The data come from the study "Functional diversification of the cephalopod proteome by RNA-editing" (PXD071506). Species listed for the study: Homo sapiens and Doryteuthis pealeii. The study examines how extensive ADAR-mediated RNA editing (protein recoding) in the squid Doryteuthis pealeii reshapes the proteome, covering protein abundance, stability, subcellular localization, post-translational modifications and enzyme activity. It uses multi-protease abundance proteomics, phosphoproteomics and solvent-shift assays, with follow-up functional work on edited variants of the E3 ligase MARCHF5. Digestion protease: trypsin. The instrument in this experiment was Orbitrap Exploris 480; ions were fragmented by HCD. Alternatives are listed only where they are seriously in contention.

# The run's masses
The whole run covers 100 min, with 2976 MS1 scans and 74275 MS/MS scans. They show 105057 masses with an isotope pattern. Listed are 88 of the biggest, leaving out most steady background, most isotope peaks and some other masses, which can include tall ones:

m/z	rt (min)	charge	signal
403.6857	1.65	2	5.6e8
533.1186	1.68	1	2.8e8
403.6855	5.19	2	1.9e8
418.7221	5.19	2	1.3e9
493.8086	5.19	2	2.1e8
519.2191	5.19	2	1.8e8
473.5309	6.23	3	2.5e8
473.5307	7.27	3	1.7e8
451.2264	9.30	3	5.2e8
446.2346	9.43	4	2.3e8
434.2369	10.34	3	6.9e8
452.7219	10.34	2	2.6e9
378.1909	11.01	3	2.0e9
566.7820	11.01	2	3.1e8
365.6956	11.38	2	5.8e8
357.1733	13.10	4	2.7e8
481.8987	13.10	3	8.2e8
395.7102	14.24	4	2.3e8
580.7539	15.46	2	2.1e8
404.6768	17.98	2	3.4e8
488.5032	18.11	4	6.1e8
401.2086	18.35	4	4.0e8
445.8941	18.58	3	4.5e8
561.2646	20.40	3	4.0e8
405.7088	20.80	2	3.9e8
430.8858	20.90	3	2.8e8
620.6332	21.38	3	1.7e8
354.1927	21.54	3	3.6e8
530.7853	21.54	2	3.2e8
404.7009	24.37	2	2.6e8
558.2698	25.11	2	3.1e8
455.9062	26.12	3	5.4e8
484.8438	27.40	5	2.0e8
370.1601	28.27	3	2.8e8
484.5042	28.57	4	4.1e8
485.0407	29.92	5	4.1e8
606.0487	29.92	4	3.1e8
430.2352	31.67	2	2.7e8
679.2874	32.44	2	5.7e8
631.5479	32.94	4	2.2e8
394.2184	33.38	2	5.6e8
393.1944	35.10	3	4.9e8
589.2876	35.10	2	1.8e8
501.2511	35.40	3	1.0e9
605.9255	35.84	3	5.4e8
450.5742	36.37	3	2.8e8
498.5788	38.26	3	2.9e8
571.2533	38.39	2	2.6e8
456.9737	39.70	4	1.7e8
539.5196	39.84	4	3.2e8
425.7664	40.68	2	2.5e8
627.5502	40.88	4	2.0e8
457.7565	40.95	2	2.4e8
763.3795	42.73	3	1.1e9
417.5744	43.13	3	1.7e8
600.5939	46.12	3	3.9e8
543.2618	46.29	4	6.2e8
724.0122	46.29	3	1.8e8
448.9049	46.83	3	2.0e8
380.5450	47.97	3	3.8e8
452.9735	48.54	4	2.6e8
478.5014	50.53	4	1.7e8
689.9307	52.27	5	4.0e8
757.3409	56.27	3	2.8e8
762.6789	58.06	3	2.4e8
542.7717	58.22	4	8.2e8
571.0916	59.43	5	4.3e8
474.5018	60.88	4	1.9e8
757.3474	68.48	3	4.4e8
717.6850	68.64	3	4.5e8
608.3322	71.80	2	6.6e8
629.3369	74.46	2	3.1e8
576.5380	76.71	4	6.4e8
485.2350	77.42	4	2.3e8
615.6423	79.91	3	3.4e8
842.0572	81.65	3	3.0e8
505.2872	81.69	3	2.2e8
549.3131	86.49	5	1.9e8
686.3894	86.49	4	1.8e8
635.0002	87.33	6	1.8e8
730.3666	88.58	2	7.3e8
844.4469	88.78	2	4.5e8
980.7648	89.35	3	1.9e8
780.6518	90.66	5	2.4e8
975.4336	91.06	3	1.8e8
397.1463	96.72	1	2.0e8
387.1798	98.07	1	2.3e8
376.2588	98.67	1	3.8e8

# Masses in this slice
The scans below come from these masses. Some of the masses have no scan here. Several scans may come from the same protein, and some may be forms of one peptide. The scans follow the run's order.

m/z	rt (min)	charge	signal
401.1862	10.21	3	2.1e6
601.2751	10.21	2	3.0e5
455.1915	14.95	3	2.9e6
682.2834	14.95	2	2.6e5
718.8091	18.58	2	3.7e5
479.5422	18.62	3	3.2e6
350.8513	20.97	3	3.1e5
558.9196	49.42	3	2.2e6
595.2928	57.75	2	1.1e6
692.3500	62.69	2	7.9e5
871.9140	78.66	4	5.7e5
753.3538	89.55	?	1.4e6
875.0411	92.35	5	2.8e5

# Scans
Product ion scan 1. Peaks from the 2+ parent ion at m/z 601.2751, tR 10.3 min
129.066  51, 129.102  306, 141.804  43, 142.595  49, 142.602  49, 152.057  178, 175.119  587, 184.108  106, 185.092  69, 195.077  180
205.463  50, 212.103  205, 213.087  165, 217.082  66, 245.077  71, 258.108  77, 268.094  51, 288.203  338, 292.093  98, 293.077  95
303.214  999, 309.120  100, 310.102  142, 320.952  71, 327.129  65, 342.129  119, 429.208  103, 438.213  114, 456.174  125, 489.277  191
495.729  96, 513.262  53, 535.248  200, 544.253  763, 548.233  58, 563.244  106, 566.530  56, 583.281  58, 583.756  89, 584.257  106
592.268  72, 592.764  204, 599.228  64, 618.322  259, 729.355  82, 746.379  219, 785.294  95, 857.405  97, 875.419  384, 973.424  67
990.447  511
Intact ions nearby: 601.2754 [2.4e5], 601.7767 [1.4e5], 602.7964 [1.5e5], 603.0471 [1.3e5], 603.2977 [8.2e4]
Identified fragments: y1 +R (175.119), y2 +K (303.214), y4 +AD (489.277), y5 +E (618.322), y6 +Q (746.379), y7 +E (875.419), y7 2+ (438.213), y8 +D (990.447), y8 2+ (495.729), y9 2+ +P (544.253), b2 +NP (212.103), b3 +D (327.129), b4 +E (456.174), y6-NH3 (729.355), y7-H2O (857.405), y7-H2O 2+ (429.208), y8-NH3 (973.424), y9-H2O 2+ (535.248), b2-NH3 (195.077), b3-H2O (309.120), b3-NH3 (310.102), a2 (184.108), p-H2O 2+ (592.268), p-NH3 2+ (592.764), int. PD-CO (185.092), int. PD (213.087), int. DE-CO (217.082), int. DE (245.077), int. EQ (258.108), int. PDE (342.129), int. PDEQE (599.228)
Assignment: NPDEQEADKR
Confidence: 0.99
Competing matches: none found
Protein: FMRFamide-related neuropeptides (FMRFa, B6E465, Doryteuthis pealeii)

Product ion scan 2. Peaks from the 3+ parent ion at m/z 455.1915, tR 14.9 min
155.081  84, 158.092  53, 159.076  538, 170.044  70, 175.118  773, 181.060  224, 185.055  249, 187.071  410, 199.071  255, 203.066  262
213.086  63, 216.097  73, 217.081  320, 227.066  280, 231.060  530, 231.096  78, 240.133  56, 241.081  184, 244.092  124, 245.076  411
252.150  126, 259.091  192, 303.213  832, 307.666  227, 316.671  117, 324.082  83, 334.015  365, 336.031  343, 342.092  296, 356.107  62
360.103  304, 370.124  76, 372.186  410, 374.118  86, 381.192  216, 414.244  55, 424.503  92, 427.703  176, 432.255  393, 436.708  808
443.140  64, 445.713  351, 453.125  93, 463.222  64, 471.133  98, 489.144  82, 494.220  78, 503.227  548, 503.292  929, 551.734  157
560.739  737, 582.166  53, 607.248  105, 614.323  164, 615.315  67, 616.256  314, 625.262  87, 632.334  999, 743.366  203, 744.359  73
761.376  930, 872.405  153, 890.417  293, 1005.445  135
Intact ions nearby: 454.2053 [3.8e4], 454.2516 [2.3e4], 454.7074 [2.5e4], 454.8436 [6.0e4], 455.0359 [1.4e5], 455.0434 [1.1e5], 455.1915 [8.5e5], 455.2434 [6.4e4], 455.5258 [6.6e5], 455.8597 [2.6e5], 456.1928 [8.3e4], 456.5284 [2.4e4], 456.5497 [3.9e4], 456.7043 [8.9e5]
Identified fragments: y1 +R (175.118), y2 +K (303.213), y3 +E (432.255), y4 +A (503.292), y4 2+ (252.150), y5 +E (632.334), y5 2+ (316.671), y6 +E (761.376), y6 2+ (381.192), y7 +E (890.417), y7 2+ (445.713), y8 +D (1005.445), y8 2+ (503.227), y9 2+ +D (560.739), y10 2+ +E (625.262), b3 +GGE (244.092), y1-NH3 (158.092), y3-H2O (414.244), y5-H2O (614.323), y5-H2O 2+ (307.666), y6-H2O (743.366), y6-H2O 2+ (372.186), y7-H2O (872.405), y7-H2O 2+ (436.708), y8-H2O 2+ (494.220), y9-H2O 2+ (551.734), y10-H2O 2+ (616.256), a3 (216.097), int. GE-CO (159.076), int. GE (187.071), int. DD-CO (203.066), int. ED-CO (217.081), int. ED-H2O (227.066), int. DD (231.060), int. EE-CO (231.096), int. EE-H2O (241.081), int. ED (245.076), int. EE (259.091), int. EDD-H2O (342.092), int. DEE-H2O (356.107), int. EDD (360.103), int. DEE (374.118), int. EDDE (489.144)
Assignment: GGEDDEEEAEKR
Confidence: 0.99
Competing matches: none found
Protein: FMRFamide-related neuropeptides (FMRFa, B6E465, Doryteuthis pealeii)

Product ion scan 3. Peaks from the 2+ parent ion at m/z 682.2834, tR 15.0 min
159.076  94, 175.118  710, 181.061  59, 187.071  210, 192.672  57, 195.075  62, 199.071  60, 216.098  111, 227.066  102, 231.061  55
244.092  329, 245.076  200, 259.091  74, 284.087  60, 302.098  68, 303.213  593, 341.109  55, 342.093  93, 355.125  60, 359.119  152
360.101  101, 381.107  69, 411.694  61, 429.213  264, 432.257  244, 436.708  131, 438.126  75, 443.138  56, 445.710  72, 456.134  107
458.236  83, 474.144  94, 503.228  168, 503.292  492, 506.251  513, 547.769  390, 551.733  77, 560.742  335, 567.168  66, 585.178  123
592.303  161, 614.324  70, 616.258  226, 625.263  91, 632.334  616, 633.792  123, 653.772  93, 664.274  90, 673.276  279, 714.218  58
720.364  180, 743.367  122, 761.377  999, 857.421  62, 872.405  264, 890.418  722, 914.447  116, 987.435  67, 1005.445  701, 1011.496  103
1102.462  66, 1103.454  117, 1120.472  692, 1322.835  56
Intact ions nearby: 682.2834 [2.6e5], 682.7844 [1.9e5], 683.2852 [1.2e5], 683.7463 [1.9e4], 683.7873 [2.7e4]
Same neutral mass as scan 2, in a different charge state and at about the same time. Recurring here: scan 2's y5, y6, y7, y7 2+, y8, y8 2+, y9 2+ and y10 2+.
Identified fragments: y1 +R (175.118), y2 +K (303.213), y3 +E (432.257), y4 +A (503.292), y5 +E (632.334), y6 +E (761.377), y7 +E (890.418), y7 2+ (445.710), y8 +D (1005.445), y8 2+ (503.228), y9 +D (1120.472), y9 2+ (560.742), y10 2+ +E (625.263), y11 2+ +G (653.772), b3 +GGE (244.092), b4 +D (359.119), b5 +D (474.144), y5-H2O (614.324), y6-H2O (743.367), y7-H2O (872.405), y7-H2O 2+ (436.708), y8-H2O (987.435), y9-H2O (1102.462), y9-NH3 (1103.454), y9-H2O 2+ (551.733), y10-H2O 2+ (616.258), b4-H2O (341.109), b5-H2O (456.134), b6-H2O (585.178), b7-H2O (714.218), a3 (216.098), p-H2O 2+ (673.276), int. GE-CO (159.076), int. GE (187.071), int. ED-H2O (227.066), int. DD (231.061), int. ED (245.076), int. EE (259.091), int. GED-H2O (284.087), int. GED (302.098), int. EDD-H2O (342.093), int. EDD (360.101)
Assignment: GGEDDEEEAEKR
Confidence: 0.99
Competing matches: none found
Protein: FMRFamide-related neuropeptides (FMRFa, B6E465, Doryteuthis pealeii)

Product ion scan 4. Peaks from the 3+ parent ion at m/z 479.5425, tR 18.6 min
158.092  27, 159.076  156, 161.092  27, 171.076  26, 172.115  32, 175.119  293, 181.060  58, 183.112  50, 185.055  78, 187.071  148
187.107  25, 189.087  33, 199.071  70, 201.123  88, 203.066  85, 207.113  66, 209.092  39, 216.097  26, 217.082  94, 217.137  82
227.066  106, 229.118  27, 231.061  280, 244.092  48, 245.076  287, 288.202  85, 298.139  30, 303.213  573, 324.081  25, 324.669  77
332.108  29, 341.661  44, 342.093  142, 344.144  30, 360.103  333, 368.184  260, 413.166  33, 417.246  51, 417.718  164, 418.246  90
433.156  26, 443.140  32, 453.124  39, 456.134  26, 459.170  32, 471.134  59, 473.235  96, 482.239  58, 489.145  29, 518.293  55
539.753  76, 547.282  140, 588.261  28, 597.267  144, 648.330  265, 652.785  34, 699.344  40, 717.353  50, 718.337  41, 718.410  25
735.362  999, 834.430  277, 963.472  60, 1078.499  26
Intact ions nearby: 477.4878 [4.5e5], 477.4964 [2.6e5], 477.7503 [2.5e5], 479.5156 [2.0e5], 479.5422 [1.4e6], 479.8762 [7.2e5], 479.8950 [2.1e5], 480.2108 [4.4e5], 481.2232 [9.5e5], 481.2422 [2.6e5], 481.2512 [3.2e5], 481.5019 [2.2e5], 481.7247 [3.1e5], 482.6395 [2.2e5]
Identified fragments: y1 +R (175.119), y2 +K (303.213), y4 +ED (547.282), y5 +T (648.330), y5 2+ (324.669), y6 +S (735.362), y6 2+ (368.184), y7 +V (834.430), y7 2+ (417.718), y8 +E (963.472), y8 2+ (482.239), y9 +D (1078.499), y9 2+ (539.753), y10 2+ +D (597.267), b3 +GGE (244.092), y1-NH3 (158.092), y6-H2O (717.353), y6-NH3 (718.337), y8-H2O 2+ (473.235), y10-H2O 2+ (588.261), y11-H2O 2+ (652.785), b5-H2O (456.134), a3 (216.097), int. GE-CO (159.076), int. ST-CO (161.092), int. ST-H2O (171.076), int. GE (187.071), int. VS (187.107), int. ST (189.087), int. EV-CO (201.123), int. DD-CO (203.066), int. ED-CO (217.082), int. ED-H2O (227.066), int. EV (229.118), int. DD (231.061), int. ED (245.076), int. EDD-H2O (342.093), int. DEV (344.144), int. EDD (360.103), int. STED (433.156), int. DDEV (459.170), int. EDDE (489.145)
Assignment: GGEDDEVSTEDKR
Confidence: 0.99
Competing matches: none found
Protein: FMRFamide-related neuropeptides (FMRFa, B6E465, Doryteuthis pealeii)

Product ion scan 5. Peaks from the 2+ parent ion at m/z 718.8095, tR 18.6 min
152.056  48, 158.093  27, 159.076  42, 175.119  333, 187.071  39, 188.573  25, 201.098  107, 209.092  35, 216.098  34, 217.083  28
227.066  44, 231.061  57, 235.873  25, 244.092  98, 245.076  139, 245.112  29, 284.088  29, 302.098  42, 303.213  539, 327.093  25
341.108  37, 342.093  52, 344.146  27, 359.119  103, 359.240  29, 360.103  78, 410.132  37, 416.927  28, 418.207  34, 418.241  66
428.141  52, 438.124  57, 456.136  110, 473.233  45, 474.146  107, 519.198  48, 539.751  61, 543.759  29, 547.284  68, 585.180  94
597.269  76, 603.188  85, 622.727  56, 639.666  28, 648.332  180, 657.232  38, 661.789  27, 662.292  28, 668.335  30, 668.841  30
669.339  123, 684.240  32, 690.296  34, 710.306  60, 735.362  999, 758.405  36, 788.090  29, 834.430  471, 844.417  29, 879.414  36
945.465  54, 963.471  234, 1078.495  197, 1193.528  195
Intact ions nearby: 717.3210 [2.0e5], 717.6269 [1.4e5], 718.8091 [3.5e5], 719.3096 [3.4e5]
The same neutral mass as scan 4, in a different charge state and at about the same time. The peaks in common include that scan's y4, y5, y6, y7, y8, y9, y9 2+ and y10 2+.
Identified fragments: y1 +R (175.119), y2 +K (303.213), y3 +D (418.241), y4 +E (547.284), y5 +T (648.332), y6 +S (735.362), y7 +V (834.430), y8 +E (963.471), y9 +D (1078.495), y9 2+ (539.751), y10 +D (1193.528), y10 2+ (597.269), y11 2+ +E (661.789), y12 2+ +G (690.296), b3 +GGE (244.092), b4 +D (359.119), b5 +D (474.146), b6 +E (603.188), y1-NH3 (158.093), y8-H2O (945.465), y8-H2O 2+ (473.233), b4-H2O (341.108), b5-H2O (456.136), b6-H2O (585.180), b7-H2O (684.240), a3 (216.098), int. GE-CO (159.076), int. GE (187.071), int. ED-CO (217.083), int. ED-H2O (227.066), int. DD (231.061), int. ED (245.076), int. GED-H2O (284.088), int. GED (302.098), int. EDD-H2O (342.093), int. DEV (344.146), int. EDD (360.103), y11 2+ M+1 (662.292)
Assignment: GGEDDEVSTEDKR
Confidence: 0.99
Competing matches: none found
Protein: FMRFamide-related neuropeptides (FMRFa, B6E465, Doryteuthis pealeii)

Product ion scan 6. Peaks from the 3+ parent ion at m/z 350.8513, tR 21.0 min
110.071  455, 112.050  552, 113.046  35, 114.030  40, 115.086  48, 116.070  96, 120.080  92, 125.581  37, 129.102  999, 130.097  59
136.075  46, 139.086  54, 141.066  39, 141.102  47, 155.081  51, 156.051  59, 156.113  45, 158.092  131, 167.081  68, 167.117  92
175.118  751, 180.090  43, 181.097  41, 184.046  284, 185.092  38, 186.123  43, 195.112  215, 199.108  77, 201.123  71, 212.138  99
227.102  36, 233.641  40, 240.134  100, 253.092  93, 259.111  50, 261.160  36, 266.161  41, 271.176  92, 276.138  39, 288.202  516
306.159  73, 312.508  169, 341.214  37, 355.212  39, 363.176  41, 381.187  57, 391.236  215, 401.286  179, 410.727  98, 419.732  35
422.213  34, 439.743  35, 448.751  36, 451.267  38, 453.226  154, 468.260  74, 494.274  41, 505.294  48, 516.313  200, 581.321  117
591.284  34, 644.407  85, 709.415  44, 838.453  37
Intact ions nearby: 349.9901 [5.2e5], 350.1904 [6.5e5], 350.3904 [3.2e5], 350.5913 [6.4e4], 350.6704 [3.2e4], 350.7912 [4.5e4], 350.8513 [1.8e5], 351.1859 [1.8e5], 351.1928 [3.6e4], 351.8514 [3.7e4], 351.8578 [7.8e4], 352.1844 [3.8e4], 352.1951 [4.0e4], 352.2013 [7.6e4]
Identified fragments: y1 +R (175.118), y2 +M (306.159), y3 +F (453.226), y4 +K (581.321), y5 +K (709.415), y5 2+ (355.212), y6 +E (838.453), y6 2+ (419.732), y7 2+ +P (468.260), y7 3+ (312.508), y1-NH3 (158.092), y6-H2O 2+ (410.727), b4-NH3 2+ (227.102), a2 (185.092), imm(F) (120.080)
Assignment: DPEKKFMR
Confidence: 0.99
Competing matches: none found
Protein: FMRFamide-related neuropeptides (FMRFa, B6E465, Doryteuthis pealeii)

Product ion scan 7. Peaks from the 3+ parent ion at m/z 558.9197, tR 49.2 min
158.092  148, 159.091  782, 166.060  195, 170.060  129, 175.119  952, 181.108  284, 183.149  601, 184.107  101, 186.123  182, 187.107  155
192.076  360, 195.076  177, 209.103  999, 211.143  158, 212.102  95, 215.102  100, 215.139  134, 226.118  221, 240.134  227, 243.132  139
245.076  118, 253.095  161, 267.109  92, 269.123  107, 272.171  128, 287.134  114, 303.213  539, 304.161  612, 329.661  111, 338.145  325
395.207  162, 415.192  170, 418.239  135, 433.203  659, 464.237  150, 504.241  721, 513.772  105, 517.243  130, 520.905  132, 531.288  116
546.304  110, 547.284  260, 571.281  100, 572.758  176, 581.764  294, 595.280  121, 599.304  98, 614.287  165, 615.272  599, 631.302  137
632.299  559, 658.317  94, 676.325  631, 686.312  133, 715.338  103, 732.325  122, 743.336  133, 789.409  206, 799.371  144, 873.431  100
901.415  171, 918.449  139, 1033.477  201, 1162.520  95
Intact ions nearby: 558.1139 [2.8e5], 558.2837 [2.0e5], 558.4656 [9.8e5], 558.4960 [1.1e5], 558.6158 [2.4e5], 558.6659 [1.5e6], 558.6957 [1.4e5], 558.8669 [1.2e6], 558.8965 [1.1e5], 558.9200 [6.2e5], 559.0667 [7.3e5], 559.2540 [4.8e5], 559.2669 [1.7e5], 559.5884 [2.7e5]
Identified fragments: y1 +R (175.119), y2 +K (303.213), y3 +D (418.239), y4 +E (547.284), y5 +E (676.325), y6 +L (789.409), y6 2+ (395.207), y7 +E (918.449), y8 +D (1033.477), y8 2+ (517.243), y9 +E (1162.520), y9 2+ (581.764), y10 2+ +V (631.302), y12 2+ +SD (732.325), y13 3+ +P (520.905), b2 +NP (212.102), y1-NH3 (158.092), y5-H2O (658.317), y5-H2O 2+ (329.661), y9-H2O 2+ (572.758), b2-NH3 (195.076), a2 (184.107)
Assignment: NPSDVEDELEEDKR
Confidence: 0.99
Competing matches: none found
Protein: FMRFamide-related neuropeptides (FMRFa, B6E465, Doryteuthis pealeii)
Probably co-isolated: AHEKEFGKVDDDNKPIWM(ox)QAEER, charge 5, m/z 558.47; its peaks: b2 (209.103), y2 (304.161), b3 (338.145), y3 (433.203), y4 (504.241), b5 (595.280), y5 (632.299), b7 (799.371)

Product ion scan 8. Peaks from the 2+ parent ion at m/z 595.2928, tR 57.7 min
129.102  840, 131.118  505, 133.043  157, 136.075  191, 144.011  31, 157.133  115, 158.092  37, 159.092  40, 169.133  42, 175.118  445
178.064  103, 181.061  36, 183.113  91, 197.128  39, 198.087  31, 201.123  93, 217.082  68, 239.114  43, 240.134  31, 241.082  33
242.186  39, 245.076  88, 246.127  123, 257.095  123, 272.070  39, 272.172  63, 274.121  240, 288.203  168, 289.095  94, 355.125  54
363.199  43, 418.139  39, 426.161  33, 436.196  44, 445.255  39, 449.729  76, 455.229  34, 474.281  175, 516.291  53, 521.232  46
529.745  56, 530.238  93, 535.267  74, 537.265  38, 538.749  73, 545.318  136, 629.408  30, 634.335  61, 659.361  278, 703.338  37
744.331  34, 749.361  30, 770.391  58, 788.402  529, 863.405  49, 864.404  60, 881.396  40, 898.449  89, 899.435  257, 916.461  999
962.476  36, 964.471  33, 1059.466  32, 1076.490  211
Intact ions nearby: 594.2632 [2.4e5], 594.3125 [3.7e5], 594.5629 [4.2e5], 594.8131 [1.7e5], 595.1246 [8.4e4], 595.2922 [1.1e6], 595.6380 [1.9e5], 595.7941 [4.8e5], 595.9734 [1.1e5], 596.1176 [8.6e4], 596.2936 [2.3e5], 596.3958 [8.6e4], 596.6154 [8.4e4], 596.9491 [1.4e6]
Identified fragments: y1 +R (175.118), y2 +L (288.203), y3 +W (474.281), y4 +A (545.318), y5 +N (659.361), y6 +E (788.402), y7 +Q (916.461), y8 +C(cam) (1076.490), y8 2+ (538.749), b2 +LC(cam) (274.121), y1-NH3 (158.092), y6-H2O (770.391), y7-H2O (898.449), y7-NH3 (899.435), y7-H2O 2+ (449.729), y8-NH3 (1059.466), y8-H2O 2+ (529.745), y8-NH3 2+ (530.238), a2 (246.127), int. C(cam)Q (289.095), int. C(cam)QE (418.139), imm(C(cam)) (133.043), imm(W) (159.092)
Assignment: LC(cam)QENAWLR
Confidence: 0.99
Competing matches: none found
Protein: Isoform 4 of Kinesin light chain (P46825-4, Doryteuthis pealeii) (or a close relative)

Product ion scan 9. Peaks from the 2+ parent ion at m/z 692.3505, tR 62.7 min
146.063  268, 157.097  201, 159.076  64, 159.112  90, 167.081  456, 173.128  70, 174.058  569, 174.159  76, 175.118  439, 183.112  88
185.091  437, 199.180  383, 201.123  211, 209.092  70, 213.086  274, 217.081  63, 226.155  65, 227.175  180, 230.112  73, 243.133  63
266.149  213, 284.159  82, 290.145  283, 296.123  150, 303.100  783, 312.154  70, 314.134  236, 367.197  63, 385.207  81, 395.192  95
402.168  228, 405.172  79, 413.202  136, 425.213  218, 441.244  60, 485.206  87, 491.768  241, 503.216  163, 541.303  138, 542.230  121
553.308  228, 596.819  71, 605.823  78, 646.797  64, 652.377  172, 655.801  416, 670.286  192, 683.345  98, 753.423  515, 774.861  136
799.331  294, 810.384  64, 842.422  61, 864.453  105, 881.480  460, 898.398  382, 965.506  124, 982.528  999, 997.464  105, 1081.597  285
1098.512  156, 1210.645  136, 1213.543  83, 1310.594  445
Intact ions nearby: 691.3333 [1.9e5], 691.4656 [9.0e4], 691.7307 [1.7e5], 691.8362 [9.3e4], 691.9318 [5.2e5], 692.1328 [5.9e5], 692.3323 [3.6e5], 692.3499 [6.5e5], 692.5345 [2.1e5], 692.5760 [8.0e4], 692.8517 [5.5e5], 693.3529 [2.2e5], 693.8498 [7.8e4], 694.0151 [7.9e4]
Identified fragments: y1 +R (175.118), y3 +SY (425.213), y4 +K (553.308), y5 +V (652.377), y6 +T (753.423), y7 +Q (881.480), y7 2+ (441.244), y8 +T (982.528), y8 2+ (491.768), y9 +V (1081.597), y9 2+ (541.303), y10 +E (1210.645), y10 2+ (605.823), b1 +(ac)-M (174.058), b2 +E (303.100), b3 +V (402.168), b4 +T (503.216), y7-NH3 (864.453), y8-NH3 (965.506), y10-H2O 2+ (596.819), b4-H2O (485.206), a1 (146.063), p-H2O 2+ (683.345), int. VT-CO (173.128), int. VT-H2O (183.112), int. VT (201.123), int. TQ (230.112)
Assignment: (ac)-MEVTQTVKSYR
Confidence: 0.99
Competing matches: none found
Protein: Isoform 4 of Kinesin light chain (P46825-4, Doryteuthis pealeii) (or a close relative)

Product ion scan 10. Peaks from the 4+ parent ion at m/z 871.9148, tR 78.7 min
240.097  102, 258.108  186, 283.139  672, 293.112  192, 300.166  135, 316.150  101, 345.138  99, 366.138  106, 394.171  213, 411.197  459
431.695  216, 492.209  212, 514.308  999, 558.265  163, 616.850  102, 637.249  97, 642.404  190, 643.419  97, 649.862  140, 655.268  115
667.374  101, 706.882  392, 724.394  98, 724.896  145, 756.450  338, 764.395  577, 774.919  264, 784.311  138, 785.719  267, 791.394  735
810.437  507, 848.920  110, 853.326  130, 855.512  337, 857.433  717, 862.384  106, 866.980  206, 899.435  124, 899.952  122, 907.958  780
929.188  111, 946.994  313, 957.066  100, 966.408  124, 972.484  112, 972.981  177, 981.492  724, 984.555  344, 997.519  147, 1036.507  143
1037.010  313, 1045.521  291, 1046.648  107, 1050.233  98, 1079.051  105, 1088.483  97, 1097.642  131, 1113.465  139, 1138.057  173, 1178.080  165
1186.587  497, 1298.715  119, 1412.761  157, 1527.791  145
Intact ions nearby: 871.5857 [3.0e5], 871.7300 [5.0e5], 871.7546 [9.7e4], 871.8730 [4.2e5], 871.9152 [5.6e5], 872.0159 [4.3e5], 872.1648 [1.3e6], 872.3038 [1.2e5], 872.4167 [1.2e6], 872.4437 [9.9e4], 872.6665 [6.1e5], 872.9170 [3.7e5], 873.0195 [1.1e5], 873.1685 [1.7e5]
Identified fragments: y4 (514.308), y5 +K (642.404), y6 +N (756.450), y7 +V (855.512), y8 +E (984.555), y9 +L (1097.642), y11 +SN (1298.715), y11 2+ (649.862), y12 +N (1412.761), y12 2+ (706.882), b4 (492.209), b5 +Y (655.268), b6 +E (784.311), int. PGQ (283.139), int. SID (316.150), int. SQE (345.138), int. PGQQ (411.197), int. PGQQF (558.265)
Assignment: FSQEYESIDPGQQFTWENSNLEVNKPKNR
Confidence: 0.90
Competing matches: none found
Protein: Receptor-type tyrosine-protein phosphatase F (PTPRF, P10586, Homo sapiens)

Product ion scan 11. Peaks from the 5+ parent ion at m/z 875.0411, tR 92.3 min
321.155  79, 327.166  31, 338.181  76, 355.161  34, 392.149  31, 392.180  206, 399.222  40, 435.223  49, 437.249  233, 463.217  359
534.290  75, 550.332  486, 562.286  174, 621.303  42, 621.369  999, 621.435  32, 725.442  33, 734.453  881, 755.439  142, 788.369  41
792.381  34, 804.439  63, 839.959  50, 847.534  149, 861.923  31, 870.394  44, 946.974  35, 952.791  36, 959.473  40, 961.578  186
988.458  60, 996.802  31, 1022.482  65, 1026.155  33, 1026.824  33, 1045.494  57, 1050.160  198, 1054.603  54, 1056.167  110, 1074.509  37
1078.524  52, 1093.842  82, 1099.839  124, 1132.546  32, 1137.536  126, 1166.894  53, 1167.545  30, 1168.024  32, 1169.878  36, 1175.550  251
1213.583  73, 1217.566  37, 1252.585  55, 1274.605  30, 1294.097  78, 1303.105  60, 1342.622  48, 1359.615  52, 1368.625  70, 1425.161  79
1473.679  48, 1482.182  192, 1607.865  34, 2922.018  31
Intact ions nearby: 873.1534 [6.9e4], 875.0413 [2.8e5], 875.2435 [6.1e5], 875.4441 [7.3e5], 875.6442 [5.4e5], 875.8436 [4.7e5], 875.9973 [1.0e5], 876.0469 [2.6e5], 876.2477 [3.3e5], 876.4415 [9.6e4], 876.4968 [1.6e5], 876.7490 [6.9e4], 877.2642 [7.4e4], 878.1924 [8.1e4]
Identified fragments: y2 +YR (338.181), y3 +V (437.249), y4 +L (550.332), y5 +A (621.369), y6 +L (734.453), y7 +I (847.534), y8 +N (961.578), b3 +YEV (392.180), b4 +A (463.217), b5 +V (562.286), b27 3+ (1022.482), b28 3+ +T (1056.167), b29 3+ +M (1099.839), b30 3+ +L (1137.536), b31 3+ +N (1175.550), y2-NH3 (321.155), a4 (435.223), a5 (534.290), int. EVAV (399.222)
Assignment: YEVAVPLC(cys)KQALEDLEKTSGHDHPDVATMLNILALVYR
Confidence: 0.25
Competing matches: none of these, 0.75
Protein: Isoform 4 of Kinesin light chain (P46825-4, Doryteuthis pealeii) (or a close relative), if the peptide is right

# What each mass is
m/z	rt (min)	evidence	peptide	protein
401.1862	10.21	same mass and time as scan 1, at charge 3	NPDEQEADKR	FMRFa
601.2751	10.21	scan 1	NPDEQEADKR	FMRFa
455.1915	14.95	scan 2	GGEDDEEEAEKR	FMRFa
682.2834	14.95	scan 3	GGEDDEEEAEKR	FMRFa
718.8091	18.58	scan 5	GGEDDEVSTEDKR	FMRFa
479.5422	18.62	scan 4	GGEDDEVSTEDKR	FMRFa
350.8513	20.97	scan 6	DPEKKFMR	FMRFa
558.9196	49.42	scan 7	NPSDVEDELEEDKR	FMRFa
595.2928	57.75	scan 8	LC(cam)QENAWLR	Isoform 4 of Kinesin light chain (P46825-4) (or a close relative)
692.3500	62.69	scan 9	(ac)-MEVTQTVKSYR	Isoform 4 of Kinesin light chain (P46825-4) (or a close relative)
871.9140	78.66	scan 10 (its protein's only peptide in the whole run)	FSQEYESIDPGQQFTWENSNLEVNKPKNR	PTPRF (rests on one peptide)
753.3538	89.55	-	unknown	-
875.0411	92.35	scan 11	YEVAVPLC(cys)KQALEDLEKTSGHDHPDVATMLNILALVYR (only a guess)	Isoform 4 of Kinesin light chain (P46825-4) (or a close relative), if the peptide is right

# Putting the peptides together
- Scans 1, 2, 3, 4, 5, 6 and 7: 5 peptides of FMRFamide-related neuropeptides (FMRFa, B6E465, Doryteuthis pealeii). These scans cover residues 225-238, 245-256, 263-270, 286-295 and 302-314 of its 331 residues.
- Scans 8 and 9: 2 peptides of Isoform 4 of Kinesin light chain (P46825-4, Doryteuthis pealeii). These scans cover residues 1-11 and 119-127 of its 659 residues. Each could also come from a close relative. Scan 11 may belong here too.